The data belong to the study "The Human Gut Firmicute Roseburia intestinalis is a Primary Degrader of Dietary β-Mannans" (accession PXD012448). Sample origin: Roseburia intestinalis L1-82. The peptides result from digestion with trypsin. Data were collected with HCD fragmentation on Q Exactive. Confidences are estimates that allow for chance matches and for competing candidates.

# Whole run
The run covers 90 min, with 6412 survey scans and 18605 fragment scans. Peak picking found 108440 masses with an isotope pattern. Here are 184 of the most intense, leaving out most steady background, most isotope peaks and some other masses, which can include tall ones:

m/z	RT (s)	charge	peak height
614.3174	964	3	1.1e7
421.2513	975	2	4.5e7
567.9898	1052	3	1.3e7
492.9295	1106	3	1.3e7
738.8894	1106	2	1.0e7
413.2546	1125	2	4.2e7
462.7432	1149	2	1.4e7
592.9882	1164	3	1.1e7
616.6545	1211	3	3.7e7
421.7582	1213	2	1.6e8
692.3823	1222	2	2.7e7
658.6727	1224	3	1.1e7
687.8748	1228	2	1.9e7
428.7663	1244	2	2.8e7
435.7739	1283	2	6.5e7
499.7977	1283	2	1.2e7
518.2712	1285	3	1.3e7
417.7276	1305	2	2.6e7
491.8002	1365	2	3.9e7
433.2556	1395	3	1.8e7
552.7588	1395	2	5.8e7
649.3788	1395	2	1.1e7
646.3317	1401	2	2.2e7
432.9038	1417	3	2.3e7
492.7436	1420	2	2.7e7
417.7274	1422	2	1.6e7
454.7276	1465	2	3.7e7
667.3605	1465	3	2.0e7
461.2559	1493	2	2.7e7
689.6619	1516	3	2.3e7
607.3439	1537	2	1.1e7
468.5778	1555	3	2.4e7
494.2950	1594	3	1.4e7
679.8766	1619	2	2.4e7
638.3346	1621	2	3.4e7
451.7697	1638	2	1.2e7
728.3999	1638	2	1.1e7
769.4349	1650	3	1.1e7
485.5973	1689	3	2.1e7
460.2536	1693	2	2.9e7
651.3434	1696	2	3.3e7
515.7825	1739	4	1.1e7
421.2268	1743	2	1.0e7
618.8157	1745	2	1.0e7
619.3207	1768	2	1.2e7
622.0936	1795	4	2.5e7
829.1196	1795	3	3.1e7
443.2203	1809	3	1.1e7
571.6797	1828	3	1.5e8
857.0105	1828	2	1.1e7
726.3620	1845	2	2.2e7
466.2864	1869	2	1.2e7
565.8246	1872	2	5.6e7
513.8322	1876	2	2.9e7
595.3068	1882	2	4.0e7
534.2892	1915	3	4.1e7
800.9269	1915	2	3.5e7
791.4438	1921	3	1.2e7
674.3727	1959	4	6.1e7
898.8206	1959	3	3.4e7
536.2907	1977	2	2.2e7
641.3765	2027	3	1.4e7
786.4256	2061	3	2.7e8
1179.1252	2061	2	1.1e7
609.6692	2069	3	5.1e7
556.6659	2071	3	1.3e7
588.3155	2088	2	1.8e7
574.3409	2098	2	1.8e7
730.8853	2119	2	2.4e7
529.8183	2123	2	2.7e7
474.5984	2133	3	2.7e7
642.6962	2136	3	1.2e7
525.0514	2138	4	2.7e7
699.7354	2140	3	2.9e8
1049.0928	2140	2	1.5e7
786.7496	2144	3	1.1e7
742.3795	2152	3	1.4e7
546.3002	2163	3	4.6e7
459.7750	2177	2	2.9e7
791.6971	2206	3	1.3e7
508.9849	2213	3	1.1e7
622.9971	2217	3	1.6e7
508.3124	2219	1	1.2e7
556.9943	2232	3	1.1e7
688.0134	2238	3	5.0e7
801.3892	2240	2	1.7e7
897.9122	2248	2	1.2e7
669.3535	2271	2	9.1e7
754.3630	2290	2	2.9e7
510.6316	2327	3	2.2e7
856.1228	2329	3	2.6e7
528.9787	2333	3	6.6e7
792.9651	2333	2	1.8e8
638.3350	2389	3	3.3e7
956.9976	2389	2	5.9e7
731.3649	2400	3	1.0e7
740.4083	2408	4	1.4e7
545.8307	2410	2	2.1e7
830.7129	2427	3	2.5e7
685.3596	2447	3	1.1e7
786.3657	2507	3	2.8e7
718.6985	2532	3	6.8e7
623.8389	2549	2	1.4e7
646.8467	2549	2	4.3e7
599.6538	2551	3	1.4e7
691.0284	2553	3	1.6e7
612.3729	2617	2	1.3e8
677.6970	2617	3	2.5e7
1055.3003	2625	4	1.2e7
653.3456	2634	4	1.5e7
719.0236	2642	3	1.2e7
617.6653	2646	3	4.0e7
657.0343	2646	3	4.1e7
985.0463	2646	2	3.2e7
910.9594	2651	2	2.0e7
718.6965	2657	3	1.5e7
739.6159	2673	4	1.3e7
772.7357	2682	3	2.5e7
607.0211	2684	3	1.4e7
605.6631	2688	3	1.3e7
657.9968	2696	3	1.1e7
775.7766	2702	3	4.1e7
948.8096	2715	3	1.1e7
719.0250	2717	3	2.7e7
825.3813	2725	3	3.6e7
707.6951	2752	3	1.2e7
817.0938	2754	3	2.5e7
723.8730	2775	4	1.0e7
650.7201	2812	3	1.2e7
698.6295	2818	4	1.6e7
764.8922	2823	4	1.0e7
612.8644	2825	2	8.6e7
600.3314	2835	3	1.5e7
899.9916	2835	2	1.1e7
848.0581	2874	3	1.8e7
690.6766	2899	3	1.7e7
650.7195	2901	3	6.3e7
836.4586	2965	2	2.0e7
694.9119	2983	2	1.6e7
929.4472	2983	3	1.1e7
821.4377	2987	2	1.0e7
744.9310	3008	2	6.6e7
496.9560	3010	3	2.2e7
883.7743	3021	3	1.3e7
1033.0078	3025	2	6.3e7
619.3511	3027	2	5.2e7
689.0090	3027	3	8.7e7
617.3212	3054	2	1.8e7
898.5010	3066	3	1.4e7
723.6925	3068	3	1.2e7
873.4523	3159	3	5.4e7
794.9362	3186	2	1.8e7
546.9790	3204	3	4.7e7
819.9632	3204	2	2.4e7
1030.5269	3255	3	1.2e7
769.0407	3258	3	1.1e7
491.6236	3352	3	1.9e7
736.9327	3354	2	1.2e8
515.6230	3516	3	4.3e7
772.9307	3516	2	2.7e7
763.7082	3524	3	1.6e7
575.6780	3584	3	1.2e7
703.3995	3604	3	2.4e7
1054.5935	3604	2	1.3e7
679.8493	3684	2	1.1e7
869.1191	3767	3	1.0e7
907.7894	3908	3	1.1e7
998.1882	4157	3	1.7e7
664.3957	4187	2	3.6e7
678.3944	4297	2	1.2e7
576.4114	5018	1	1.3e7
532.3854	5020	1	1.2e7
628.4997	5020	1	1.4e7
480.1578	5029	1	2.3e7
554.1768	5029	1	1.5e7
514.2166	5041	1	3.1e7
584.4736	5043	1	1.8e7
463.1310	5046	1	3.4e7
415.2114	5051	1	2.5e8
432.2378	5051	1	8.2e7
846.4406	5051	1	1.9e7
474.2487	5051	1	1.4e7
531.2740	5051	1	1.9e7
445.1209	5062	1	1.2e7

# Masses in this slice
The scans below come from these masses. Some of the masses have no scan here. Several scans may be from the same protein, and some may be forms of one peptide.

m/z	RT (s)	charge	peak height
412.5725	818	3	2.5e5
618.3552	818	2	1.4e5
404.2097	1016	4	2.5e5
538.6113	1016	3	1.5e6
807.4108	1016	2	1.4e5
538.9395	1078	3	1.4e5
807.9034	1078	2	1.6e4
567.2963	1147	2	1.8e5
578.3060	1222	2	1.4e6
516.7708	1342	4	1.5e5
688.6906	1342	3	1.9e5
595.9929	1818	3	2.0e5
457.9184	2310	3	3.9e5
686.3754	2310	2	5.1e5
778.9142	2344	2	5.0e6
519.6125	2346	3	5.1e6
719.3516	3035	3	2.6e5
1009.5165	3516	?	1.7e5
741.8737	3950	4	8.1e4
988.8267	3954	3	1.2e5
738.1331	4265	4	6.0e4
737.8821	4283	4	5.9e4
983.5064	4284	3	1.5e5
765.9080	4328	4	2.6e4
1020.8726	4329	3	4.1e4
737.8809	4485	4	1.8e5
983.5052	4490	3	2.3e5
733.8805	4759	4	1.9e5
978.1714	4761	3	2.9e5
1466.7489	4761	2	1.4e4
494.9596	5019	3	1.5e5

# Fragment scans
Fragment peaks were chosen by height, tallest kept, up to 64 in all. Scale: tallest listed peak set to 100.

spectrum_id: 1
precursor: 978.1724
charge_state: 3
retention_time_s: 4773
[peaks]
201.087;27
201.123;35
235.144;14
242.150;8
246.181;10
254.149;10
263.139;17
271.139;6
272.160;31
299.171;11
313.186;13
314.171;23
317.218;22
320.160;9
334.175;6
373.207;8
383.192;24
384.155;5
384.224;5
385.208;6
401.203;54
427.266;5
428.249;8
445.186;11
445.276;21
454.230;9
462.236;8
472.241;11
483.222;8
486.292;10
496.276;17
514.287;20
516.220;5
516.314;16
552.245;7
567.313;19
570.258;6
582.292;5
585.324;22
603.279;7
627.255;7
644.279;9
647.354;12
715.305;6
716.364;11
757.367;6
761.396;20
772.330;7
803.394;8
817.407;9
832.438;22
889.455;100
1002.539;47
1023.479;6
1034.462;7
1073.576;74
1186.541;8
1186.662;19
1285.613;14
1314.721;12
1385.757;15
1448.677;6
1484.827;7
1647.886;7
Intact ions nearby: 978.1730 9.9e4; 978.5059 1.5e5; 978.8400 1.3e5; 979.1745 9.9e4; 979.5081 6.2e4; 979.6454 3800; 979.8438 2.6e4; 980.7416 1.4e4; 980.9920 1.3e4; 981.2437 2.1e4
Best match: SLAEIAMSYGYVYVAQIALGANMAQAVK
Confidence: 99%
Next best: none
Protein: Pyruvate:ferredoxin oxidoreductase (nifJ, C7GD83)
Identified fragments: y_9 889.46; y_11 1073.58; b_4 401.20; y_10 1002.54; b_2 201.12; b_3 272.16; int AE 201.09; b_4-H2O 383.19; int LAE 314.17; y_3 317.22; b_6 585.32; y_8 832.44; y_4 445.28; b_5 514.29; y_7 761.40; b_6-H2O 567.31; y_12 1186.66; int YV 263.14; b_5-H2O 496.28; y_5 516.31; y_14 1385.76; b_12 1285.61; int YV-CO 235.14; int AQI 313.19; y_13 1314.72; y_6 647.35; int VAQ 299.17; b_7 716.36; int NMAQ 445.19; b_3-H2O 254.15; y_2 246.18; a_5 486.29; int GYV 320.16; y_4-NH3 428.25; a_4 373.21; int YGYV 483.22; int QI 242.15; b_11 1186.54; b_8 803.39; int YVAQ 462.24; y_16 1647.89; y_15 1484.83; b_13 1448.68; b_10 1023.48; int AEIA 385.21; int AQA 271.14; int YVA 334.18; int AQIA 384.22; y_4-H2O 427.27; int YGY 384.16

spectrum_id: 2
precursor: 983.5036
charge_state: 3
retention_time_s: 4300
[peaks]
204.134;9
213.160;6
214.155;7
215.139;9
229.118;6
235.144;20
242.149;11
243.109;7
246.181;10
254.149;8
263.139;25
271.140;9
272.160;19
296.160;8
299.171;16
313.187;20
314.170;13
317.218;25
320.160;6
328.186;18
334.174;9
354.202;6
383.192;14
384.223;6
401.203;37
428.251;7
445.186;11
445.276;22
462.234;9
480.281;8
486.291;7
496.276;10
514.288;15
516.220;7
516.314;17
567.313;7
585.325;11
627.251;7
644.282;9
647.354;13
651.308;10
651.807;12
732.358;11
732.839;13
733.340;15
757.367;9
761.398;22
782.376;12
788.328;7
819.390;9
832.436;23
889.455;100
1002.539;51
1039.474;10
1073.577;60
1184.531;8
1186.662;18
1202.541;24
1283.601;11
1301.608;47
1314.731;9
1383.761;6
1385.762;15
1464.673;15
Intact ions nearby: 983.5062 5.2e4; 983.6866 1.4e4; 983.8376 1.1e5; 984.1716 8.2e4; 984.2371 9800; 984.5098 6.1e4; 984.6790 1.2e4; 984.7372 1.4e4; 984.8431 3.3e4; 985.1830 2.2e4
Relative to scan 1, the neutral mass is about 15.99 Da heavier. Recurring here: scan 1's y_7, y_8, y_9, y_10, y_11, y_12, y_13 and y_14. Moved by the same mass: scan 1's b_7 to 732.36, b_8 to 819.39, b_10 to 1039.47, b_11 to 1202.54, b_12 to 1301.61.
Best match: SLAEIAM(ox)SYGYVYVAQIALGANMAQAVK
Confidence: 99%
Next best: none
Protein: Pyruvate:ferredoxin oxidoreductase (nifJ, C7GD83)
Identified fragments: y_9 889.46; y_11 1073.58; y_10 1002.54; b_12 1301.61; b_4 401.20; int YV 263.14; y_3 317.22; b_11 1202.54; y_8 832.44; y_4 445.28; y_7 761.40; int AQI 313.19; int YV-CO 235.14; b_3 272.16; y_12 1186.66; y_5 516.31; int VAQ 299.17; b_5 514.29; b_13 1464.67; y_14 1385.76; b_4-H2O 383.19; y_6 647.35; int LAE 314.17; b_7 732.36; b_12-H2O 1283.60; int NMAQ 445.19; b_6 585.33; int QI 242.15; b_5-H2O 496.28; b_10 1039.47; y_2 246.18; int YVA 334.17; int YVAQ 462.23; y_13 1314.73; int AQA 271.14; b_8 819.39; b_3-H2O 254.15; b_11-H2O 1184.53; int LAE-H2O 296.16; int QI-CO 214.16; y_4-NH3 428.25; int GAN 243.11; b_6-H2O 567.31; a_5 486.29; int GYV 320.16; int AQIA 384.22

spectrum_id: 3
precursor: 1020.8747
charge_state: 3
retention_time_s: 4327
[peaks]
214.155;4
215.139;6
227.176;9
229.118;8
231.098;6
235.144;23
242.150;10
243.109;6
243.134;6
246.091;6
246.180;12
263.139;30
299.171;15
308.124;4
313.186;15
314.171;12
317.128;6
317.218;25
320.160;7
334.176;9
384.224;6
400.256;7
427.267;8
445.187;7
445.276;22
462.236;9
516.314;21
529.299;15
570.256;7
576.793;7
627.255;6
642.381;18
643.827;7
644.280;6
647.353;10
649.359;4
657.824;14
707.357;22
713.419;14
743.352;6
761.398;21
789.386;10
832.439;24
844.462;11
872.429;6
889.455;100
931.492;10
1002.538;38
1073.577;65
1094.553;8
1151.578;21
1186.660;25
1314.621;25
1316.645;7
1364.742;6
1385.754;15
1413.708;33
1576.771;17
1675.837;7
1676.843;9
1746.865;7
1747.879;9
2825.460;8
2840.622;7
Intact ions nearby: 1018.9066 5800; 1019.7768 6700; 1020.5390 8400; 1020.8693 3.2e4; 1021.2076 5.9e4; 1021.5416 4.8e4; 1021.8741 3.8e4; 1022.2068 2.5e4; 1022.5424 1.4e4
Compared with scan 1, this peptide measures about 128.11 Da heavier. The peaks in common include scan 1's y_6, y_7, y_8, y_9, y_10, y_11, y_12 and y_14. Shifted by that mass: scan 1's b_4 to 529.30 (b_5 here), b_5 to 642.38 (b_6 here), b_6 to 713.42 (b_7 here), b_7 to 844.46 (b_8 here), b_8 to 931.49 (b_9 here).
Best match: KSLAEIAMSYGYVYVAQIALGANMAQAVK
Confidence: 99%
Next best: none
Protein: Pyruvate:ferredoxin oxidoreductase (nifJ, C7GD83)
Identified fragments: y_9 889.46; y_11 1073.58; y_10 1002.54; b_13 1413.71; int YV 263.14; y_3 317.22; y_12 1186.66; y_8 832.44; int YV-CO 235.14; b_13^2 707.36; y_4 445.28; y_5 516.31; b_11 1151.58; y_7 761.40; b_6 642.38; b_14 1576.77; int VAQ 299.17; b_5 529.30; y_14 1385.75; int AQI 313.19; b_7 713.42; b_12^2 657.82; y_2 246.18; int LAE 314.17; b_8 844.46; int QI 242.15; b_9 931.49; y_6 647.35; int YVA 334.18; b_16 13C 1747.88; b_15 13C 1676.84; int YVAQ 462.24; b_10 1094.55; y_4-H2O 427.27; int GYV 320.16; b_15 1675.84; int NMAQ 445.19; b_4 400.26; b_16 1746.87; y_9-NH3 872.43; int GAN 243.11; int AQIA 384.22; int ANM 317.13; int NM 246.09; int EI 243.13; int EI-CO 215.14; int SYG 308.12; int QI-CO 214.16

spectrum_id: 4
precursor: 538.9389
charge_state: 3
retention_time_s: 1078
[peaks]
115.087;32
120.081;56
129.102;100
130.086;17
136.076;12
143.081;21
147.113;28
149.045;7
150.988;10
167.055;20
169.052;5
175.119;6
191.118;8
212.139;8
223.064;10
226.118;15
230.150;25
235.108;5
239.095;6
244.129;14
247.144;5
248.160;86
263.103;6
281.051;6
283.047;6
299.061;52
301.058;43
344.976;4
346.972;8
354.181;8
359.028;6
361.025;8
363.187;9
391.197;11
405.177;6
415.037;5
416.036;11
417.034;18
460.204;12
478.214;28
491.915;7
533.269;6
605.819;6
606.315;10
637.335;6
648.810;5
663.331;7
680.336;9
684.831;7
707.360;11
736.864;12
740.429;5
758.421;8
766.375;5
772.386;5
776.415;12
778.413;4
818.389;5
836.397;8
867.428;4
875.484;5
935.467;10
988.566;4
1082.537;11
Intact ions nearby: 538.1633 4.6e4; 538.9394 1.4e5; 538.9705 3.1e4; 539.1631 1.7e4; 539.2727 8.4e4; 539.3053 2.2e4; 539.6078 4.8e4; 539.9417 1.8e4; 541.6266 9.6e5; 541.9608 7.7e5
Best match: AAFDKFVETKN(deam)DTK
Confidence: 99%
Next best: none
Protein: Pyruvate:ferredoxin oxidoreductase (nifJ, C7GD83)
Identified fragments: y_1-H2O 129.10; y_2 248.16; imm F 120.08; a_2 115.09; y_1 147.11; y_4 478.21; y_2-H2O 230.15; b_2 143.08; y_1-NH3 130.09; int DK 244.13; y_4-H2O 460.20; y_12^2 736.86; y_9 1082.54; y_6 707.36; int FDK 391.20; y_5 606.32; y_8 935.47; b_6 680.34; y_3 363.19; y_7 836.40; y_6^2 354.18; y_11^2 663.33; int FD 263.10; y_10^2 605.82; b_4 405.18; b_5 533.27; y_7-H2O 818.39; int FV 247.14; int FD-CO 235.11; y_13^2 772.39

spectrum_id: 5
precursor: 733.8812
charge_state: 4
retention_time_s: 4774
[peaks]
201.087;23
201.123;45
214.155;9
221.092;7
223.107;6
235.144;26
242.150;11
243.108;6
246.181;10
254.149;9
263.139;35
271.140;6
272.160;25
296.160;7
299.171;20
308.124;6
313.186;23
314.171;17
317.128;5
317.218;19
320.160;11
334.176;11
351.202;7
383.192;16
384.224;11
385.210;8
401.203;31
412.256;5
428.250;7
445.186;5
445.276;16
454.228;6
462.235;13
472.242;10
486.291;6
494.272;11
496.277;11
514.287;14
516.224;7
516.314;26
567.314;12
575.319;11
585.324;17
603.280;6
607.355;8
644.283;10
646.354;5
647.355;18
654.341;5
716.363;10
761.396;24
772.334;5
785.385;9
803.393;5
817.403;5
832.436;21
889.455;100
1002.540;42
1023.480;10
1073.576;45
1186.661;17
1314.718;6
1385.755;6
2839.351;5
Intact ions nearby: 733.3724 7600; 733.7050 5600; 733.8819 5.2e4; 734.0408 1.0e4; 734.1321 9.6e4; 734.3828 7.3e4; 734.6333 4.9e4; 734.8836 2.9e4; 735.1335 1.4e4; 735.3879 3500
The same neutral mass as scan 1, in a different charge state and at about the same time. Recurring here: that scan's y_7, y_8, y_9, y_10, y_11, y_12, y_13 and y_14.
Best match: SLAEIAMSYGYVYVAQIALGANMAQAVK
Confidence: 99%
Next best: none
Protein: Pyruvate:ferredoxin oxidoreductase (nifJ, C7GD83)
Identified fragments: y_9 889.46; b_2 201.12; y_11 1073.58; y_10 1002.54; int YV 263.14; b_4 401.20; y_5 516.31; int YV-CO 235.14; b_3 272.16; y_7 761.40; int AQI 313.19; int AE 201.09; y_8 832.44; int VAQ 299.17; y_3 317.22; y_6 647.36; int LAE 314.17; b_6 585.32; y_12 1186.66; b_4-H2O 383.19; y_4 445.28; b_5 514.29; int YVAQ 462.24; b_6-H2O 567.31; int YVA 334.18; int QI 242.15; b_5-H2O 496.28; int GYV 320.16; int AQIA 384.22; b_10 1023.48; b_7 716.36; y_2 246.18; int QI-CO 214.16; b_8-H2O 785.39; b_3-H2O 254.15; int AEIA 385.21; y_4-NH3 428.25; int YG 221.09; int LAE-H2O 296.16; int AQA 271.14; int GAN 243.11; a_5 486.29; y_14 1385.76; y_13 1314.72; int SYG 308.12; int VAQI 412.26; int NMAQ 445.19; int ANM 317.13; b_8 803.39

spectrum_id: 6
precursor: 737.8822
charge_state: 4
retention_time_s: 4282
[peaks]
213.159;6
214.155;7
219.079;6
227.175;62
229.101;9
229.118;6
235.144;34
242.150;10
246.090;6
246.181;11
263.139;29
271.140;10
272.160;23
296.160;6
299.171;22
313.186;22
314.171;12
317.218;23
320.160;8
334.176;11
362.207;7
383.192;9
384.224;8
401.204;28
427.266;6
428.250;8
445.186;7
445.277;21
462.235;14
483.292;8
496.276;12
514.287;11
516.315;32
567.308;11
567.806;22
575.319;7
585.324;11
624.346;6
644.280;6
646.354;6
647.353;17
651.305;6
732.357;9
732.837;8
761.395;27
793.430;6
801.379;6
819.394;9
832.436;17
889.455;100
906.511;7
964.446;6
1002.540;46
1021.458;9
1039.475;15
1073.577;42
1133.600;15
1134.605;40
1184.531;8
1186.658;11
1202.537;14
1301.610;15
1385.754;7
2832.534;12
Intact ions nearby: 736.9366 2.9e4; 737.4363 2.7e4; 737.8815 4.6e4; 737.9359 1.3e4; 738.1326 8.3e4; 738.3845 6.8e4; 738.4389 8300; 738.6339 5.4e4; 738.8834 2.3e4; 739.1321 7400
Same neutral mass as scan 2, in a different charge state and at about the same time. Shared peaks include that scan's y_6, y_7, y_8, y_9, y_10, y_11, y_12 and y_14.
Best match: SLAEIAM(ox)SYGYVYVAQIALGANMAQAVK
Confidence: 99%
Next best: none
Protein: Pyruvate:ferredoxin oxidoreductase (nifJ, C7GD83)
Identified fragments: y_9 889.46; y_10 1002.54; y_11 1073.58; int YV-CO 235.14; y_5 516.32; int YV 263.14; b_4 401.20; y_7 761.40; y_3 317.22; b_3 272.16; int VAQ 299.17; int AQI 313.19; y_4 445.28; y_6 647.35; y_8 832.44; b_12 1301.61; b_10 1039.48; b_11 1202.54; int YVAQ 462.24; int LAE 314.17; b_5-H2O 496.28; b_6-H2O 567.31; y_12 1186.66; b_6 585.32; y_2 246.18; int YVA 334.18; b_5 514.29; int QI 242.15; int AQA 271.14; b_8 819.39; b_4-H2O 383.19; b_7 732.36; b_10-H2O 1021.46; y_4-NH3 428.25; b_11-H2O 1184.53; int GYV 320.16; int AQIA 384.22; y_14 1385.75; int NMAQ 445.19; int VYV 362.21; int QI-CO 214.16; int LAE-H2O 296.16; int NM 246.09; y_4-H2O 427.27; b_9-H2O 964.45; int AM(ox) 219.08; b_8-H2O 801.38

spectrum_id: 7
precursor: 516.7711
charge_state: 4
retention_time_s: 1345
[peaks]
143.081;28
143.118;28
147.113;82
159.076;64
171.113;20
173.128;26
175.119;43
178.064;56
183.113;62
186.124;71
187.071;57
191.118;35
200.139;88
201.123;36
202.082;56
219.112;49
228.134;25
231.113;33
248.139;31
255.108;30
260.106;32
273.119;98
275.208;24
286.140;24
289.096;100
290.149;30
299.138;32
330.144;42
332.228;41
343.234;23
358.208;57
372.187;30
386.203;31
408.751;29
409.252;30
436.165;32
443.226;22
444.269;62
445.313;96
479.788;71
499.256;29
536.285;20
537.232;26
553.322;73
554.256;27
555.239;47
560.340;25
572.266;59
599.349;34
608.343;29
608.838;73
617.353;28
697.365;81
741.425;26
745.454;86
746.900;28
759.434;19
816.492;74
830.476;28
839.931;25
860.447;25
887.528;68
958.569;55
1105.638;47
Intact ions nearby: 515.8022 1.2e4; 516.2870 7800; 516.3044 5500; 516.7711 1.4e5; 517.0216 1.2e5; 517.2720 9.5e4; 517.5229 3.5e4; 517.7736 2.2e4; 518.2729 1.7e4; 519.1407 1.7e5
Best match: ASNIGEVC(cam)QFAAAGKDIGKK
Confidence: 99%
Next best: none
Protein: Pyruvate:ferredoxin oxidoreductase (nifJ, C7GD83)
Identified fragments: int C(cam)Q 289.10; b_3 273.12; y_4 445.31; int NI-CO 200.14; y_7 745.45; y_1 147.11; y_13^2 697.37; y_8 816.49; y_11^2 553.32; y_12-NH3^2 608.84; y_10^2 479.79; int GK 186.12; y_9 887.53; b_2 159.08; y_9^2 444.27; b_6 572.27; a_4 358.21; int GE 187.07; int SN 202.08; y_10 958.57; int FA 219.11; b_6-NH3 555.24; y_11 1105.64; y_3 332.23; int FA-CO 191.12; int C(cam)QF 436.17; int VC(cam) 260.11; b_4 386.20; b_3-H2O 255.11; int SNIG 372.19; int FAA 290.15; y_8^2 13C 409.25; y_8^2 408.75; y_12-H2O^2 608.34; y_12^2 617.35; int IG-CO 143.12; int AA 143.08; y_14^2 746.90; b_6-H2O 554.26; y_5 560.34; y_16^2 839.93; int NI 228.13; y_2 275.21; int GEV 286.14; b_5 443.23; int IG 171.11

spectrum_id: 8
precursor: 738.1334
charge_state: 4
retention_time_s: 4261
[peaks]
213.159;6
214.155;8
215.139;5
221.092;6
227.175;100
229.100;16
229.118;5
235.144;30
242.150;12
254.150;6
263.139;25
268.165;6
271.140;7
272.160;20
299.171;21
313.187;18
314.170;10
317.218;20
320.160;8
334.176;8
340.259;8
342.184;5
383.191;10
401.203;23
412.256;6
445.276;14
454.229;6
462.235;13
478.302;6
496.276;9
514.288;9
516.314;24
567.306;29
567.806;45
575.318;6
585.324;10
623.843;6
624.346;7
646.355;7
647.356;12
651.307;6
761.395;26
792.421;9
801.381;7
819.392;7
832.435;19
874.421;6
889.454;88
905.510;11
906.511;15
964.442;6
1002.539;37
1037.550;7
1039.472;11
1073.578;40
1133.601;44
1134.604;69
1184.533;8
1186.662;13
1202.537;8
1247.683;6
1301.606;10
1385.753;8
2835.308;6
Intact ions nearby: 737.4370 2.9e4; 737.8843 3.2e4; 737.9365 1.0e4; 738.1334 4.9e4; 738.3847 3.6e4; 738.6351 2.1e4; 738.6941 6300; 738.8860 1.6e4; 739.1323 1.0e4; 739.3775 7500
Best match: SLAEIAM(ox)SYGYVYVAQIALGANMAQAVK at M+1
Confidence: 99%
Next best: none
Protein: Pyruvate:ferredoxin oxidoreductase (nifJ, C7GD83)
Identified fragments: y_9 889.45; y_11 1073.58; y_10 1002.54; int YV-CO 235.14; y_7 761.40; int YV 263.14; y_5 516.31; b_4 401.20; int VAQ 299.17; y_3 317.22; b_3 272.16; y_8 832.44; int AQI 313.19; y_4 445.28; y_12 1186.66; int YVAQ 462.24; int QI 242.15; y_6 647.36; b_10 1039.47; b_12 1301.61; int LAE 314.17; b_4-H2O 383.19; b_6 585.32; b_5 514.29; b_5-H2O 496.28; int GYV 320.16; y_14 1385.75; int QI-CO 214.16; b_11 1202.54; int YVA 334.18; b_11-H2O 1184.53; b_8 819.39; int AQA 271.14; b_8-H2O 801.38; b_9-H2O 964.44; int YG 221.09; b_3-H2O 254.15; int VAQI 412.26

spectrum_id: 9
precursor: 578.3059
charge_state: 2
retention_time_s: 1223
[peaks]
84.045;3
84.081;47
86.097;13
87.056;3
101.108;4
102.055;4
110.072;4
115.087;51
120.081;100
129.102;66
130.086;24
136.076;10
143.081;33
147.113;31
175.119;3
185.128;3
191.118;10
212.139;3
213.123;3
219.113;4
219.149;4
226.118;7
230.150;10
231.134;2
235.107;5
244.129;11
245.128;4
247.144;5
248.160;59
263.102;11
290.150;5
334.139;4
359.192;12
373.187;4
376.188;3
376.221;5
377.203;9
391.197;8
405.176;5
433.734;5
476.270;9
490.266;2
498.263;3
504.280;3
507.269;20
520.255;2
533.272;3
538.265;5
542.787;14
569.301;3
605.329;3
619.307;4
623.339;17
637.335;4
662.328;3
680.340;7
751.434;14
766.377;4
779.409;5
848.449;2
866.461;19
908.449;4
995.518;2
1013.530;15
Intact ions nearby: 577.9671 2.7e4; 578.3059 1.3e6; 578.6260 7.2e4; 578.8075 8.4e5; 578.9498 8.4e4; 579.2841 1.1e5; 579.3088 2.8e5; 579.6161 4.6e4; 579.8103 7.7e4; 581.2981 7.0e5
Compared with scan 4, the neutral mass is about 459.20 Da lighter. The peaks in common include scan 4's b_2, b_4, b_5, b_6, y_1 and y_2. Moved by the same mass, divided by the ion's charge: scan 4's y_7 to 377.20 (y_3 here), y_8 to 476.27 (y_4 here), y_9 to 623.34 (y_5 here), y_10^2 to 376.22 (y_6^2 here), y_11^2 to 433.73 (y_7^2 here).
Best match: AAFDKFVETK
Confidence: 99%
Next best: none
Protein: Pyruvate:ferredoxin oxidoreductase (nifJ, C7GD83)
Identified fragments: imm F 120.08; y_1-H2O 129.10; y_2 248.16; a_2 115.09; imm K-NH3 84.08; b_2 143.08; y_1 147.11; y_1-NH3 130.09; y_8^2 507.27; y_7 866.46; y_5 623.34; y_8 1013.53; y_9^2 542.79; y_6 751.43; y_3-H2O 359.19; int DK 244.13; int FD 263.10; y_2-H2O 230.15; int AF-CO 191.12; y_3 377.20; y_4 476.27; int FDK 391.20; b_6 680.34; b_7 779.41; b_4 405.18; y_7^2 433.73; int FV 247.14; y_6^2 376.22; b_3 290.15; int FDKF 538.27; int FD-CO 235.11; imm E 102.06; b_8 908.45; imm K 101.11; int AFD 334.14; int AF 219.11; int FV-CO 219.15; y_8-H2O^2 498.26; b_6-H2O 662.33; y_5-H2O 605.33; imm E-H2O 84.05; int FVE 376.19; int KFVE 504.28; b_5 533.27; prec-H2O^2 569.30; y_7-H2O 848.45; int DKFV 490.27; y_2-NH3 231.13; y_8-H2O 995.52

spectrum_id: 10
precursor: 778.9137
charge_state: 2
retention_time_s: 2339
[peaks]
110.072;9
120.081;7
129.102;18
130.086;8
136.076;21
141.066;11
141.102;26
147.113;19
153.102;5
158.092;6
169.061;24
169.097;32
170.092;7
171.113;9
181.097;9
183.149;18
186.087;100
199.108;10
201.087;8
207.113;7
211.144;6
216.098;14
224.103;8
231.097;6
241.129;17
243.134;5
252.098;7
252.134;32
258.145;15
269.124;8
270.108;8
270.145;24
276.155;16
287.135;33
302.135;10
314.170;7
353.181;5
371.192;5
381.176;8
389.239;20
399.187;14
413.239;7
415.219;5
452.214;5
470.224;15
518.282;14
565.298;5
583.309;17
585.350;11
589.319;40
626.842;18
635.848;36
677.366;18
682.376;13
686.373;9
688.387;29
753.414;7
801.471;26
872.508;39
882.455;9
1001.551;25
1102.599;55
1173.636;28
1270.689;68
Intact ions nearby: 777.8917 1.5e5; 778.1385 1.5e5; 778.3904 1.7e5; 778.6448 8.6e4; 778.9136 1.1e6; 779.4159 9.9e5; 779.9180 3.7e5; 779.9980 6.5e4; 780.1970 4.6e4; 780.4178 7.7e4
Best match: ANTPATEALVAELEK
Confidence: 99%
Next best: none
Protein: Pyruvate:ferredoxin oxidoreductase (nifJ, C7GD83)
Identified fragments: b_2 186.09; y_12 1270.69; y_10 1102.60; y_5 589.32; y_8 872.51; y_12^2 635.85; b_3 287.14; int PA 169.10; int TPA-H2O 252.13; y_6 688.39; y_11 1173.64; int PA-CO 141.10; y_7 801.47; y_9 1001.55; int TPA 270.15; b_2-NH3 169.06; y_3 389.24; y_1 147.11; y_1-H2O 129.10; y_13-H2O^2 677.37; y_12-H2O^2 626.84; int PATEAL 583.31; y_2 276.16; int PATEA 470.22; y_2-H2O 258.15; int PATE 399.19; y_4 518.28; int NT 216.10; int ATE 302.14; int TP 199.11; y_13^2 686.37; int VA 171.11; int TP-H2O 181.10; y_1-NH3 130.09; b_3-NH3 270.11; b_3-H2O 269.12; int EA 201.09; int EALV 413.24; int EAL 314.17; a_2 158.09; int TE 231.10; int TPAT 371.19; int TEAL 415.22; int EL 243.13

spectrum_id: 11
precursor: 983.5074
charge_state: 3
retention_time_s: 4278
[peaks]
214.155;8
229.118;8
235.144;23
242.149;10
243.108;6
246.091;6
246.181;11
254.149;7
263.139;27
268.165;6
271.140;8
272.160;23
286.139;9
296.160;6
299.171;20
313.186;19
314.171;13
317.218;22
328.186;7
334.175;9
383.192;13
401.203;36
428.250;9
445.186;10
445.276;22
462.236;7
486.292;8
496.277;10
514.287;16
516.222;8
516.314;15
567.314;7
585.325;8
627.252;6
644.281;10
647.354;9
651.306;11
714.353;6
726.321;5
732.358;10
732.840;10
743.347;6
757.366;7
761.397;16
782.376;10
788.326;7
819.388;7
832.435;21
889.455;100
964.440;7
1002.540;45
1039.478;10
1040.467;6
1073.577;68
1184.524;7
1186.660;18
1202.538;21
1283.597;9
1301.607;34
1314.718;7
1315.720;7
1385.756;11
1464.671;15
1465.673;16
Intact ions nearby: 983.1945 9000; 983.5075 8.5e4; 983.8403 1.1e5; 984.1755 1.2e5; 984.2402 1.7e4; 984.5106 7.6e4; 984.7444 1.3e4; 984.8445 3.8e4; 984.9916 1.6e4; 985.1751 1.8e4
Same neutral mass as scan 6, at another charge and at about the same time. Shared peaks include that scan's y_6, y_7, y_8, y_9, y_10, y_11, y_12 and y_14.
Best match: SLAEIAM(ox)SYGYVYVAQIALGANMAQAVK
Confidence: 99%
Next best: none
Protein: Pyruvate:ferredoxin oxidoreductase (nifJ, C7GD83)
Identified fragments: y_9 889.46; y_11 1073.58; y_10 1002.54; b_4 401.20; b_12 1301.61; int YV 263.14; b_3 272.16; int YV-CO 235.14; y_4 445.28; y_3 317.22; y_8 832.44; b_11 1202.54; int VAQ 299.17; int AQI 313.19; y_12 1186.66; b_13 13C 1465.67; y_7 761.40; b_5 514.29; b_13 1464.67; y_5 516.31; b_4-H2O 383.19; int LAE 314.17; y_14 1385.76; y_2 246.18; b_10 1039.48; int QI 242.15; b_5-H2O 496.28; b_7 732.36; int NMAQ 445.19; y_4-NH3 428.25; int YVA 334.18; y_6 647.35; b_12-H2O 1283.60; b_6 585.33; int AQA 271.14; a_5 486.29; int QI-CO 214.16; b_9-H2O 964.44; int YVAQ 462.24; y_13 13C 1315.72; b_3-H2O 254.15; b_8 819.39; y_13 1314.72; b_6-H2O 567.31; b_11-H2O 1184.52; int LAE-H2O 296.16; int GAN 243.11; int NM 246.09; b_7-H2O 714.35

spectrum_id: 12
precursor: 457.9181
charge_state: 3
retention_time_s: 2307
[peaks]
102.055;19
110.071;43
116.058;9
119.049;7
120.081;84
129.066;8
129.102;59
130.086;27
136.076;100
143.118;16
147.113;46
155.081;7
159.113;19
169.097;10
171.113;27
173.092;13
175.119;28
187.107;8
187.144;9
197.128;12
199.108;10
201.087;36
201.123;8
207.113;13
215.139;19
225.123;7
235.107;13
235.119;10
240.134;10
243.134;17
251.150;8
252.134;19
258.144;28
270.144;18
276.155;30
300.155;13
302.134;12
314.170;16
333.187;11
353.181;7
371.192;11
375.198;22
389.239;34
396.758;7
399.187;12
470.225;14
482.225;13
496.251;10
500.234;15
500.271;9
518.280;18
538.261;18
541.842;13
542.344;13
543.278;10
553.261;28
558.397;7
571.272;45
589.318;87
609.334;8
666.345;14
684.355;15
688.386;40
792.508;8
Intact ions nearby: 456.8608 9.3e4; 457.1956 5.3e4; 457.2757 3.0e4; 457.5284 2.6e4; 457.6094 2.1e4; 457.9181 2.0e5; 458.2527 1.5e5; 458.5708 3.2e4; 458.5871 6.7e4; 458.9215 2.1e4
Relative to scan 10, this peptide measures about 185.08 Da lighter. Recurring here: scan 10's y_1, y_2, y_3, y_4, y_5 and y_6.
Best match: TPATEALVAELEK
Confidence: 99%
Next best: none
Protein: Pyruvate:ferredoxin oxidoreductase (nifJ, C7GD83)
Identified fragments: y_5 589.32; y_1-H2O 129.10; y_1 147.11; b_6 571.27; y_6 688.39; int EA 201.09; y_3 389.24; y_2 276.16; y_2-H2O 258.14; b_6-H2O 553.26; a_2 171.11; y_1-NH3 130.09; int EL-CO 215.14; b_3-H2O 252.13; imm E 102.06; y_4 518.28; b_3 270.14; int EL 243.13; int EAL 314.17; b_7 684.36; b_5 500.23; b_7-H2O 666.35; int PATEA 470.23; int VAE 300.16; int AT 173.09; b_5-H2O 482.23; int PATE 399.19; int ATE 302.13; b_4 371.19; a_6 543.28; b_2 199.11; int PA 169.10; y_4-H2O 500.27; b_4-H2O 353.18; int AT-H2O 155.08; int EL-H2O 225.12

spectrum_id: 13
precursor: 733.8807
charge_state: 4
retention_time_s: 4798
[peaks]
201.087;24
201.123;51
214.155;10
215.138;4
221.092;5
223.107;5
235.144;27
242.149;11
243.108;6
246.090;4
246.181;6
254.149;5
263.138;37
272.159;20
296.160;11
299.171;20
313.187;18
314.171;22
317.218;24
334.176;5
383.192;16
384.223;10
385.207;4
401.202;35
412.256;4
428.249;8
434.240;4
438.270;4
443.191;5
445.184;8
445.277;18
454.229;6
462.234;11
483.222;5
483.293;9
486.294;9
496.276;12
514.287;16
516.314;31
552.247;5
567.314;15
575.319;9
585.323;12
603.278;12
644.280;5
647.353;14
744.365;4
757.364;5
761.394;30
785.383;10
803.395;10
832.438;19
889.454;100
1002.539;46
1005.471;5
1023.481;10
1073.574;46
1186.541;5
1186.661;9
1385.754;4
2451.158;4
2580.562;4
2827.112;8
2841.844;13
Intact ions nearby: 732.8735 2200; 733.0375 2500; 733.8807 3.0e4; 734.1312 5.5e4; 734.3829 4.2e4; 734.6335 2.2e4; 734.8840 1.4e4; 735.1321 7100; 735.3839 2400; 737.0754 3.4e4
Same neutral mass as scan 1, in a different charge state and at about the same time. Recurring here: scan 1's y_6, y_7, y_8, y_9, y_10, y_11, y_12 and y_14.
Best match: SLAEIAMSYGYVYVAQIALGANMAQAVK
Confidence: 99%
Next best: none
Protein: Pyruvate:ferredoxin oxidoreductase (nifJ, C7GD83)
Identified fragments: y_9 889.45; b_2 201.12; y_10 1002.54; y_11 1073.57; int YV 263.14; b_4 401.20; y_5 516.31; y_7 761.39; int YV-CO 235.14; y_3 317.22; int AE 201.09; int LAE 314.17; b_3 272.16; int VAQ 299.17; y_8 832.44; int AQI 313.19; y_4 445.28; b_5 514.29; b_4-H2O 383.19; b_6-H2O 567.31; y_6 647.35; b_5-H2O 496.28; b_6 585.32; int QI 242.15; int YVAQ 462.23; int LAE-H2O 296.16; b_8 803.40; b_10 1023.48; b_8-H2O 785.38; int AQIA 384.22; int QI-CO 214.16; y_12 1186.66; a_5 486.29; int NMAQ 445.18; y_4-NH3 428.25; int GAN 243.11; y_2 246.18; int YVA 334.18; int YG 221.09; b_10-H2O 1005.47; b_11 1186.54; int YGYV 483.22; b_3-H2O 254.15; y_14 1385.75; int VAQI 412.26; int AEIA 385.21; y_7-NH3 744.37; int NM 246.09

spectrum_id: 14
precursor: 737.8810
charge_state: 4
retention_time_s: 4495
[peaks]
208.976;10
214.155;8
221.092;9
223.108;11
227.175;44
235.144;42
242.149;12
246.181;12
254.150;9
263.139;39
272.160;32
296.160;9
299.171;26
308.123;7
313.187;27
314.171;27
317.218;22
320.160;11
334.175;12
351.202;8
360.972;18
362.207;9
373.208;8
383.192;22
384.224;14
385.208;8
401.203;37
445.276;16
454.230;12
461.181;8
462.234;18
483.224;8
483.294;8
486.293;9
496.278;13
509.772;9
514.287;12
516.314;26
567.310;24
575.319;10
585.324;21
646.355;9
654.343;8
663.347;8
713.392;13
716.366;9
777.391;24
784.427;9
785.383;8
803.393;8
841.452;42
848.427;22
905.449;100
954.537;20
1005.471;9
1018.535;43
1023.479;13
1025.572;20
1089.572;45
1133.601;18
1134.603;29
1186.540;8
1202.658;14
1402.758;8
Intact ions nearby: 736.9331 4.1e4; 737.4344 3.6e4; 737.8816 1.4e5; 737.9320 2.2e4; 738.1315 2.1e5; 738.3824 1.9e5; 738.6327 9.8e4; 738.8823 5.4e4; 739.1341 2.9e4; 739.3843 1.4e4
Same precursor as scan 6, but 4 min later. A modification may sit on another residue here, which would move the fragments between the two sites. Shared peaks include that scan's b_3, b_4, b_5, b_6, y_2, y_3, y_4 and y_5.
Best match: SLAEIAMSYGYVYVAQIALGANM(ox)AQAVK
Confidence: 99%
Next best: none
Protein: Pyruvate:ferredoxin oxidoreductase (nifJ, C7GD83)
Identified fragments: y_9 905.45; y_11 1089.57; y_10 1018.54; y_9-CH4SO 841.45; int YV-CO 235.14; int YV 263.14; b_4 401.20; b_3 272.16; int LAE 314.17; int AQI 313.19; y_5 516.31; int VAQ 299.17; b_6-H2O 567.31; y_7 777.39; b_4-H2O 383.19; y_3 317.22; y_8 848.43; b_6 585.32; y_10-CH4SO 954.54; y_11-CH4SO 1025.57; int YVAQ 462.23; y_4 445.28; int AQIA 384.22; y_12 1202.66; b_10 1023.48; b_5-H2O 496.28; y_7-CH4SO 713.39; b_5 514.29; int YVA 334.18; y_2 246.18; int QI 242.15; int GYV 320.16; int YG 221.09; b_3-H2O 254.15; int LAE-H2O 296.16; a_5 486.29; int VYV 362.21; b_7 716.37; y_10^2 509.77; y_8-CH4SO 784.43; b_10-H2O 1005.47; y_6 663.35; b_8 803.39; int YGYV 483.22; int AEIA 385.21; int QI-CO 214.16; b_8-H2O 785.38; b_11 1186.54; a_4 373.21; int NM(ox)AQ 461.18; int SYG 308.12

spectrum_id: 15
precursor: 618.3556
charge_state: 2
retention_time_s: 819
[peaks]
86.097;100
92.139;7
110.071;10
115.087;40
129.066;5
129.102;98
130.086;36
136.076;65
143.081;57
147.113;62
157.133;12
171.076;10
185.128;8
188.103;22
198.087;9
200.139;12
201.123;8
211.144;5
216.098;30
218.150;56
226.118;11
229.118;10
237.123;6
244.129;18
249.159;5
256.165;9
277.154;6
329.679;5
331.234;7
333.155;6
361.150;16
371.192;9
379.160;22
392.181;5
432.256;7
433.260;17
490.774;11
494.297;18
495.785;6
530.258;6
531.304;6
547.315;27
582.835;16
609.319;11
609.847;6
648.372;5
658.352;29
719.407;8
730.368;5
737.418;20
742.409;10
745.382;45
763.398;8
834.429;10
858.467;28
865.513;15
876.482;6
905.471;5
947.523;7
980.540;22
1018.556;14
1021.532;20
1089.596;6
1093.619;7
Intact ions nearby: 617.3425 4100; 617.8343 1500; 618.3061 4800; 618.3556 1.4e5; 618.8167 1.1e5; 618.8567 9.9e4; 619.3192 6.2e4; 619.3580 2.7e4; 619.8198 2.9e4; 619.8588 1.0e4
Best match: AALDKKDYLAK
Confidence: 99%
Next best: none
Protein: Pyruvate:ferredoxin oxidoreductase (nifJ, C7GD83)
Identified fragments: imm L/I 86.10; y_1-H2O 129.10; imm Y 136.08; y_1 147.11; b_2 143.08; y_2 218.15; a_2 115.09; y_1-NH3 130.09; y_9^2 547.32; y_8 980.54; y_6 737.42; int DK 244.13; y_4 494.30; y_7^2 433.26; y_10^2 582.84; y_7 865.51; b_9 1018.56; y_2-H2O 200.14; int AL-CO 157.13; y_8^2 490.77; y_5 609.32; b_7 742.41; int LD 229.12; b_4 371.19; b_3 256.17; y_2-NH3 201.12; y_6-H2O 719.41; int AL 185.13; y_9 1093.62; y_3 331.23; b_10 1089.60; int YL 277.15; int YL-CO 249.16; int DYL 392.18; b_8 905.47
Likely also present: NTYLSPEERK, 2+, precursor 618.82. Ions: b_2 216.10; b_3 379.16; y_3 432.26; y_5 658.35; y_6 745.38; y_7 858.47; y_8 1021.53

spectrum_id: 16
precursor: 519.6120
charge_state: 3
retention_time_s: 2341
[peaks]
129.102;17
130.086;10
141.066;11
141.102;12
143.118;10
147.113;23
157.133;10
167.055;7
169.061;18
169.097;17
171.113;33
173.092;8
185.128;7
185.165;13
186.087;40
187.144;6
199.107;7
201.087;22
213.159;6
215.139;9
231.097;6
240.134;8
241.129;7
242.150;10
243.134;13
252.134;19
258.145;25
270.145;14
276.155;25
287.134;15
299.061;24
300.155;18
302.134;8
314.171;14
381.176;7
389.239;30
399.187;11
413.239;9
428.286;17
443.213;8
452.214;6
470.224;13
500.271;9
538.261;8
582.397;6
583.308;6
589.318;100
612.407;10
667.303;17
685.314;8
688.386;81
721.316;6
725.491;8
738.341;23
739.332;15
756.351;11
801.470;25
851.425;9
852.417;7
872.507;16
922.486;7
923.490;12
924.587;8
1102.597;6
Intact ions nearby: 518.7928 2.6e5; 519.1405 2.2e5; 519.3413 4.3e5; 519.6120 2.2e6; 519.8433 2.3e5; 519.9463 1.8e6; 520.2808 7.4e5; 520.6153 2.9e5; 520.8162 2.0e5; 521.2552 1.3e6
The same neutral mass as scan 10, at another charge and at about the same time. Shared peaks include that scan's y_1, y_2, y_3, y_5, y_6, y_7, y_8 and y_10.
Best match: ANTPATEALVAELEK
Confidence: 99%
Next best: none
Protein: Pyruvate:ferredoxin oxidoreductase (nifJ, C7GD83)
Identified fragments: y_5 589.32; y_6 688.39; b_2 186.09; int VA 171.11; y_3 389.24; y_2 276.16; y_7 801.47; y_2-H2O 258.15; b_8-H2O 738.34; y_1 147.11; int EA 201.09; int TPA-H2O 252.13; int VAE 300.16; b_2-NH3 169.06; b_7-H2O 667.30; y_1-H2O 129.10; int PA 169.10; y_8 872.51; b_3 287.13; int TPA 270.15; int EAL 314.17; int LV-CO 185.17; int EL 243.13; int PATEA 470.22; int PA-CO 141.10; int PATE 399.19; b_8 756.35; int VA-CO 143.12; y_1-NH3 130.09; int AL-CO 157.13; int EALV 413.24; b_9-H2O 851.43; y_4-H2O 500.27; int EL-CO 215.14; int ATE 302.13; b_6-H2O 538.26; b_7 685.31; int AELE 443.21; int AT 173.09; int TP 199.11; int AL 185.13; y_10 1102.60; int LV 213.16; int TE 231.10; int PATEAL 583.31

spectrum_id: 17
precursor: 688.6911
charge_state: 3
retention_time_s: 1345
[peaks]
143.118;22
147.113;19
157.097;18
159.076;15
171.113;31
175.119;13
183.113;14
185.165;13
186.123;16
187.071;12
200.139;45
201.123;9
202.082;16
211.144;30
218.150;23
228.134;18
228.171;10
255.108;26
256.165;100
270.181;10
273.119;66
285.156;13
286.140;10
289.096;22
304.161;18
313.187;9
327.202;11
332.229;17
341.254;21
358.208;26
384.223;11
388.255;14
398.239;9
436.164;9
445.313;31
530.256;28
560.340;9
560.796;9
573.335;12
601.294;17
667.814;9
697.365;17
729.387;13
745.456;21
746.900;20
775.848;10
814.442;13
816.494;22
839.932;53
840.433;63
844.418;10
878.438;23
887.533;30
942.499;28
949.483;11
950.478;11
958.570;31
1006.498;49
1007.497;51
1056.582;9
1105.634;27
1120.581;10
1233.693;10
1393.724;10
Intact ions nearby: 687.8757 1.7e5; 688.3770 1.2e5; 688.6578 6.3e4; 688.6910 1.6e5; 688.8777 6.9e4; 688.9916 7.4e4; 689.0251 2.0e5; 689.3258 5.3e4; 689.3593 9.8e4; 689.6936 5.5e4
The same neutral mass as scan 7, at another charge and at about the same time. Recurring here: that scan's y_7, y_8, y_9, y_10, y_11, y_13^2, y_14^2 and y_16^2.
Best match: ASNIGEVC(cam)QFAAAGKDIGKK
Confidence: 99%
Next best: none
Protein: Pyruvate:ferredoxin oxidoreductase (nifJ, C7GD83)
Identified fragments: b_3 273.12; y_16^2 13C 840.43; y_16^2 839.93; y_4 445.31; y_10 958.57; y_9 887.53; y_11 1105.63; b_3-H2O 255.11; y_8 816.49; y_7 745.46; y_14^2 746.90; y_1 147.11; y_13^2 697.37; y_3 332.23; b_2 159.08; int NIG 285.16; b_19-H2O^2 950.48; y_13 1393.72; y_12 1233.69; int GEV 286.14; y_5 560.34; int C(cam)QF 436.16
Likely also present: VGVIGAGTM(ox)GQGIAK, 2+, precursor 687.87. Ions: b_2 157.10; y_2 218.15; b_3 256.17; y_4 388.26; y_6 573.34; y_9 878.44; y_11 1006.50

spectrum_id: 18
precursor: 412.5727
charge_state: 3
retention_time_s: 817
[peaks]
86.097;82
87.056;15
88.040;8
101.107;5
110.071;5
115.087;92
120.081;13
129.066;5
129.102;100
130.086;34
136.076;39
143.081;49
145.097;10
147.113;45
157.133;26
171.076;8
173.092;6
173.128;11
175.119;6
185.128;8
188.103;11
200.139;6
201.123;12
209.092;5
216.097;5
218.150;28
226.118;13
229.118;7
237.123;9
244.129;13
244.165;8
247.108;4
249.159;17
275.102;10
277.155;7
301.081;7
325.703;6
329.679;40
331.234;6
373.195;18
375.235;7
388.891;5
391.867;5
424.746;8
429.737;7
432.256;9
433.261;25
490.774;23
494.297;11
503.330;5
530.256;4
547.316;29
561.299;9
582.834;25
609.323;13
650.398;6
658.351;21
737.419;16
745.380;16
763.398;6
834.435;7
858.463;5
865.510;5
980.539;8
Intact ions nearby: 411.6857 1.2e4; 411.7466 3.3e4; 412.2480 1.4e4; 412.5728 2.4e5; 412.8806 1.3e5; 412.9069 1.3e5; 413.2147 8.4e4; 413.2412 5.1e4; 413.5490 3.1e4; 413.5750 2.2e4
Same neutral mass as scan 15, at another charge and at about the same time. The peaks in common include that scan's y_5, y_6, y_7, y_7^2, y_8, y_8^2, y_9^2 and y_10^2.
Best match: AALDKKDYLAK
Confidence: 99%
Next best: none
Protein: Pyruvate:ferredoxin oxidoreductase (nifJ, C7GD83)
Identified fragments: y_1-H2O 129.10; a_2 115.09; imm L/I 86.10; b_2 143.08; y_1 147.11; imm Y 136.08; y_1-NH3 130.09; y_9^2 547.32; y_2 218.15; int AL-CO 157.13; y_7^2 433.26; y_10^2 582.83; y_8^2 490.77; int YL-CO 249.16; y_6 737.42; int DK 244.13; y_5 609.32; y_2-NH3 201.12; y_4 494.30; y_7-NH3^2 424.75; y_8 980.54; imm D 88.04; int AL 185.13; int YL 277.16; int LD 229.12; y_2-H2O 200.14; y_3 331.23; y_10^3 388.89; y_7 865.51; imm K 101.11
Likely also present: NTYLSPEERK, 3+, precursor 412.88. Ions: b_2 216.10; y_3 432.26; y_4 561.30; y_5 658.35; y_6 745.38; y_7 858.46

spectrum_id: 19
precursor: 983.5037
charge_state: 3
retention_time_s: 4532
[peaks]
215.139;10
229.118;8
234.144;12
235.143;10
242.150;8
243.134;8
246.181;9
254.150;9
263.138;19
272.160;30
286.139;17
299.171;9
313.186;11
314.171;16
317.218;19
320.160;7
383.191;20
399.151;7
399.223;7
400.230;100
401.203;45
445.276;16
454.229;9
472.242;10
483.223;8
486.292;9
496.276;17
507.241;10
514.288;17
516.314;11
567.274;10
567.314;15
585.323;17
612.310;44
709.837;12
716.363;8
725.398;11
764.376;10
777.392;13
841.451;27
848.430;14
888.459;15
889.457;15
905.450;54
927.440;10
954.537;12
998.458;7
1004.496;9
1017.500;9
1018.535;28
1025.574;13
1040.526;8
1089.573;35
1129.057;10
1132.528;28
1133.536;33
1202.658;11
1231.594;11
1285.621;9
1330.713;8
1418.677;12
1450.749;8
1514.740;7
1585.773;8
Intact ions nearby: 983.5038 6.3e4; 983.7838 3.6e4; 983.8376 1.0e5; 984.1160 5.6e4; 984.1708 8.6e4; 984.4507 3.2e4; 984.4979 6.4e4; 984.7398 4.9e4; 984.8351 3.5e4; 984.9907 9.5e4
Same precursor as scan 2, but 4 min later. A modification may sit on another residue here, which would move the fragments between the two sites. The peaks in common include scan 2's b_3, b_4, b_5, b_6, y_2, y_3, y_4 and y_5.
Best match: SLAEIAMSYGYVYVAQIALGANM(ox)AQAVK
Confidence: 99%
Next best: none
Protein: Pyruvate:ferredoxin oxidoreductase (nifJ, C7GD83)
Identified fragments: y_9 905.45; b_4 401.20; y_11 1089.57; b_3 272.16; y_10 1018.54; y_9-CH4SO 841.45; b_4-H2O 383.19; y_3 317.22; b_5-H2O 496.28; b_5 514.29; b_6 585.32; y_4 445.28; int LAE 314.17; b_6-H2O 567.31; y_8 848.43; y_11-CH4SO 1025.57; y_7 777.39; y_10-CH4SO 954.54; y_5 516.31; y_12 1202.66; int AQI 313.19; y_2 246.18; b_12 1285.62; int VAQ 299.17; a_5 486.29; b_3-H2O 254.15; int ALG 242.15; int YGYV 483.22; y_13 1330.71; b_7 716.36; int GYV 320.16

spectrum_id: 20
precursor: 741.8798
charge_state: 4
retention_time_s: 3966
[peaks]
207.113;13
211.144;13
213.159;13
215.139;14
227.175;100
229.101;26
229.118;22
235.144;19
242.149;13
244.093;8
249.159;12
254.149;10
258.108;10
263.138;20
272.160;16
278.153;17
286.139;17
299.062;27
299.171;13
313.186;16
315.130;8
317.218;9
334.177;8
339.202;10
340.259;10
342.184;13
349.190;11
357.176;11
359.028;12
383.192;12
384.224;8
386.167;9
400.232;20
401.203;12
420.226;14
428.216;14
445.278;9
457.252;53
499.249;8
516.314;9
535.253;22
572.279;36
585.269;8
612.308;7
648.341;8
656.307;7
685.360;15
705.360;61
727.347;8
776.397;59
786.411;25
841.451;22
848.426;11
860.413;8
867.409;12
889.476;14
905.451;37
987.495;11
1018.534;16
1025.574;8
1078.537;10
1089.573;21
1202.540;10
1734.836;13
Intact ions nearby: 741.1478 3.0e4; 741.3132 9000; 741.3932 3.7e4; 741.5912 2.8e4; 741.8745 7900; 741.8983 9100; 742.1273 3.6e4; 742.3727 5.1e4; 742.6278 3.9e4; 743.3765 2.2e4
Against scan 11, the neutral mass is about 15.99 Da heavier. Shared peaks include scan 11's b_3, b_4, b_11, y_3, y_4 and y_5. Shifted by that mass: scan 11's y_8 to 848.43, y_9 to 905.45, y_10 to 1018.53, y_11 to 1089.57.
Best match: SLAEIAM(ox)SYGYVYVAQIALGANM(ox)AQAVK
Confidence: 90%
Next best: none
Protein: Pyruvate:ferredoxin oxidoreductase (nifJ, C7GD83)
Identified fragments: y_9 905.45; y_9-CH4SO 841.45; y_11 1089.57; b_3 272.16; y_10 1018.53; b_4 401.20; b_4-H2O 383.19; y_8 848.43; b_3-H2O 254.15; b_11 1202.54; y_3 317.22; y_4 445.28; y_5 516.31; y_11-CH4SO 1025.57

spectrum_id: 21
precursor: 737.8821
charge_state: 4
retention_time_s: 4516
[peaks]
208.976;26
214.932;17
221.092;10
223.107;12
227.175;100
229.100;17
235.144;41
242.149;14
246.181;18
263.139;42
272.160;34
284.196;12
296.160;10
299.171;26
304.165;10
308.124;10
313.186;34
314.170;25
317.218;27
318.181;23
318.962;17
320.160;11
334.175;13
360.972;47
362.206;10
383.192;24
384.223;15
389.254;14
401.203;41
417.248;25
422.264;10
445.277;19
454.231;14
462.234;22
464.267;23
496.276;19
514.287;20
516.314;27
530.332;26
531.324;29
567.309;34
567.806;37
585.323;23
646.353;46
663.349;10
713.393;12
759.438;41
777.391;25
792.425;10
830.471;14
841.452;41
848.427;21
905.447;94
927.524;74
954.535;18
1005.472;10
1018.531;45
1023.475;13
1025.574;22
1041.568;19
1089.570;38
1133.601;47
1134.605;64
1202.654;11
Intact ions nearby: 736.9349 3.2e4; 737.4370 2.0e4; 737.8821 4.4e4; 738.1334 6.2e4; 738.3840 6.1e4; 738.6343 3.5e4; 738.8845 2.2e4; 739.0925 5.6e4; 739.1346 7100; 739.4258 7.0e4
Same precursor as scan 6, but 4 min later. A modification may sit on another residue here, which would move the fragments between the two sites. The peaks in common include that scan's b_3, b_4, b_5, b_6, y_2, y_3, y_4 and y_5.
Best match: SLAEIAMSYGYVYVAQIALGANM(ox)AQAVK
Confidence: 99%
Next best: none
Protein: Pyruvate:ferredoxin oxidoreductase (nifJ, C7GD83)
Identified fragments: y_9 905.45; y_10 1018.53; y_9-CH4SO 841.45; b_4 401.20; y_11 1089.57; b_6-H2O 567.31; b_3 272.16; int AQI 313.19; y_3 317.22; y_5 516.31; int VAQ 299.17; int LAE 314.17; y_7 777.39; b_4-H2O 383.19; b_6 585.32; y_11-CH4SO 1025.57; int YVAQ 462.23; y_8 848.43; b_5 514.29; y_4 445.28; b_5-H2O 496.28; y_2 246.18; y_10-CH4SO 954.54; int AQIA 384.22; int ALG 242.15; int YVA 334.18; b_10 1023.48; y_7-CH4SO 713.39; y_12 1202.65; int GYV 320.16; b_10-H2O 1005.47; y_6 663.35; int VYV 362.21; int LAE-H2O 296.16; int SYG 308.12

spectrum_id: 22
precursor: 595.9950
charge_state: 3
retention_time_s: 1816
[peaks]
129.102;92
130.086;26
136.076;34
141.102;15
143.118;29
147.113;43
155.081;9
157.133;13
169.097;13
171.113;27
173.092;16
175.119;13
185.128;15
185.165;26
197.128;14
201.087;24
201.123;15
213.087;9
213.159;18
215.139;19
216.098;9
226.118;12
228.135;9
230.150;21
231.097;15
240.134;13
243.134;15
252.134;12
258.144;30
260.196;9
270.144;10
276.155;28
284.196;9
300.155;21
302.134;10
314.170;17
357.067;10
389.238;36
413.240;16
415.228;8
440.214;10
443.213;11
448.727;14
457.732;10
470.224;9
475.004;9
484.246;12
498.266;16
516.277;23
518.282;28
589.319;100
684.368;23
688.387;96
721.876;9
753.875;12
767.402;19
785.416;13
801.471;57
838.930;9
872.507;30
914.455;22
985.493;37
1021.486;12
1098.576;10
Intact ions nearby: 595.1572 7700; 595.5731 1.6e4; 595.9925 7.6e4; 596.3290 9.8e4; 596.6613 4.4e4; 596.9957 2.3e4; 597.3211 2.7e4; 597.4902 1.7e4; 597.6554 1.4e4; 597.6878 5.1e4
Against scan 16, this peptide measures about 229.15 Da heavier. The peaks in common include scan 16's y_1, y_2, y_3, y_5, y_6, y_7 and y_8. Moved by the same mass: scan 16's b_2 to 415.23 (b_4 here), b_3 to 516.28 (b_5 here), b_7 to 914.46 (b_9 here), b_8 to 985.49 (b_10 here).
Best match: TKANTPATEALVAELEK
Confidence: 99%
Next best: none
Protein: Pyruvate:ferredoxin oxidoreductase (nifJ, C7GD83)
Identified fragments: y_5 589.32; y_6 688.39; y_1-H2O 129.10; y_7 801.47; y_1 147.11; b_10 985.49; y_3 389.24; y_2-H2O 258.14; y_8 872.51; int VA-CO 143.12; y_4 518.28; y_2 276.16; int VA 171.11; y_1-NH3 130.09; int LV-CO 185.17; int EA 201.09; b_5 516.28; b_7 684.37; b_9 914.46; int VAE 300.16; b_2 230.15; int EL-CO 215.14; b_8-H2O 767.40; int LV 213.16; int EAL 314.17; b_5-H2O 498.27; int EALV 413.24; int AT 173.09; int TE 231.10; int EL 243.13; int PA-CO 141.10; int AL 185.13; b_9-H2O^2 448.73; int PA 169.10; int AL-CO 157.13; b_8 785.42; b_10-H2O^2 484.25; int TPA-H2O 252.13; int AELE 443.21; b_11 1098.58; int ATE 302.13; int TPA 270.14; b_9^2 457.73; int AT-H2O 155.08; int ALV 284.20; int NT 216.10; int TE-H2O 213.09; int PATEA 470.22; b_4 415.23

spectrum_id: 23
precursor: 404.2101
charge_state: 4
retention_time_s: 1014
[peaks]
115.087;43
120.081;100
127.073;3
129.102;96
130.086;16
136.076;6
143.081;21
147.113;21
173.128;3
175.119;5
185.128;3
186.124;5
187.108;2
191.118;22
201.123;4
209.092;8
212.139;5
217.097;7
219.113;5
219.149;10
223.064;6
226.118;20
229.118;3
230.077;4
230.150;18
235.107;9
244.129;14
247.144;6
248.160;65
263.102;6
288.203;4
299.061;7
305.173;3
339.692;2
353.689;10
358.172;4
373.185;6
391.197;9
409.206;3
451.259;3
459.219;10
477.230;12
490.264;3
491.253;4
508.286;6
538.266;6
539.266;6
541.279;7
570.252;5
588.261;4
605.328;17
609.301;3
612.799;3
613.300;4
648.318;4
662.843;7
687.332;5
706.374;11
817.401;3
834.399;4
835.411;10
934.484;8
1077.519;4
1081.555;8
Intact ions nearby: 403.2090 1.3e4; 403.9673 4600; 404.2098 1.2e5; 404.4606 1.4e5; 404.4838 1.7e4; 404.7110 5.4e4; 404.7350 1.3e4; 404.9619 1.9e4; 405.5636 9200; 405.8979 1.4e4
Against scan 4, this peptide measures about 0.98 Da lighter. Shared peaks include scan 4's b_2, y_1 and y_2. Shifted by that mass, divided by the ion's charge: that scan's y_4 to 477.23, y_5 to 605.33, y_6 to 706.37, y_6^2 to 353.69, y_7 to 835.41.
Best match: AAFDKFVETKNDTK
Confidence: 99%
Next best: none
Protein: Pyruvate:ferredoxin oxidoreductase (nifJ, C7GD83)
Identified fragments: imm F 120.08; y_1-H2O 129.10; y_2 248.16; a_2 115.09; int AF-CO 191.12; y_1 147.11; b_2 143.08; y_2-H2O 230.15; y_5 605.33; y_1-NH3 130.09; int DK 244.13; y_4 477.23; y_6 706.37; y_7 835.41; y_6^2 353.69; y_4-H2O 459.22; int FV-CO 219.15; int FDK 391.20; int FD-CO 235.11; y_8 934.48; y_9 1081.56; y_9^2 541.28; y_11^2 662.84; int FV 247.14; int FD 263.10; int FDKF 538.27; int AF 219.11; int VE-CO 201.12; int ND 230.08; y_12^3 491.25; int KND 358.17; y_7-H2O 817.40; y_7-H2O^2 409.21; int DKFV 490.26; int VE 229.12

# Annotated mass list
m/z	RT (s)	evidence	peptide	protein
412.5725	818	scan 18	AALDKKDYLAK	nifJ
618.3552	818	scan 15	AALDKKDYLAK	nifJ
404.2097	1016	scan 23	AAFDKFVETKNDTK	nifJ
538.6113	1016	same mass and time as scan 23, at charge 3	AAFDKFVETKNDTK	nifJ
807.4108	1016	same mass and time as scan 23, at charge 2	AAFDKFVETKNDTK	nifJ
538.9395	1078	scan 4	AAFDKFVETKN(deam)DTK	nifJ
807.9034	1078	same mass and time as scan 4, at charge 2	AAFDKFVETKN(deam)DTK	nifJ
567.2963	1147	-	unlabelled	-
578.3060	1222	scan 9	AAFDKFVETK	nifJ
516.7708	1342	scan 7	ASNIGEVC(cam)QFAAAGKDIGKK	nifJ
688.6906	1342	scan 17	ASNIGEVC(cam)QFAAAGKDIGKK	nifJ
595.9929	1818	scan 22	TKANTPATEALVAELEK	nifJ
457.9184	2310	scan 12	TPATEALVAELEK	nifJ
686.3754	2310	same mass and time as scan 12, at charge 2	TPATEALVAELEK	nifJ
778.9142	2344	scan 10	ANTPATEALVAELEK	nifJ
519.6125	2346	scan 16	ANTPATEALVAELEK	nifJ
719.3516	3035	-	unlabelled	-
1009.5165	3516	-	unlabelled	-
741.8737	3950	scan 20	SLAEIAM(ox)SYGYVYVAQIALGANM(ox)AQAVK	nifJ
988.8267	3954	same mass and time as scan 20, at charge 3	SLAEIAM(ox)SYGYVYVAQIALGANM(ox)AQAVK	nifJ
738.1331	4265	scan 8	SLAEIAM(ox)SYGYVYVAQIALGANMAQAVK at M+1	nifJ
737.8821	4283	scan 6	SLAEIAM(ox)SYGYVYVAQIALGANMAQAVK	nifJ
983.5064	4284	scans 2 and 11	SLAEIAM(ox)SYGYVYVAQIALGANMAQAVK	nifJ
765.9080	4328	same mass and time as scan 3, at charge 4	KSLAEIAMSYGYVYVAQIALGANMAQAVK	nifJ
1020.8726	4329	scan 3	KSLAEIAMSYGYVYVAQIALGANMAQAVK	nifJ
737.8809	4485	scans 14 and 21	SLAEIAMSYGYVYVAQIALGANM(ox)AQAVK	nifJ
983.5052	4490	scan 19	SLAEIAMSYGYVYVAQIALGANM(ox)AQAVK	nifJ
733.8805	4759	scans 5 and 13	SLAEIAMSYGYVYVAQIALGANMAQAVK	nifJ
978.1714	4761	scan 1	SLAEIAMSYGYVYVAQIALGANMAQAVK	nifJ
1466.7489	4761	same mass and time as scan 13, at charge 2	SLAEIAMSYGYVYVAQIALGANMAQAVK	nifJ
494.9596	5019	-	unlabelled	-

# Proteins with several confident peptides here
- Scans 1, 2, 3, 4, 5, 6, 7, 8, 9, 10, 11, 12, 13, 14, 15, 16, 17, 18, 19, 20, 21, 22 and 23: 9 peptides of Pyruvate:ferredoxin oxidoreductase (nifJ, C7GD83). These scans cover residues 915-943, 954-964 and 1014-1061 of its 1181 residues.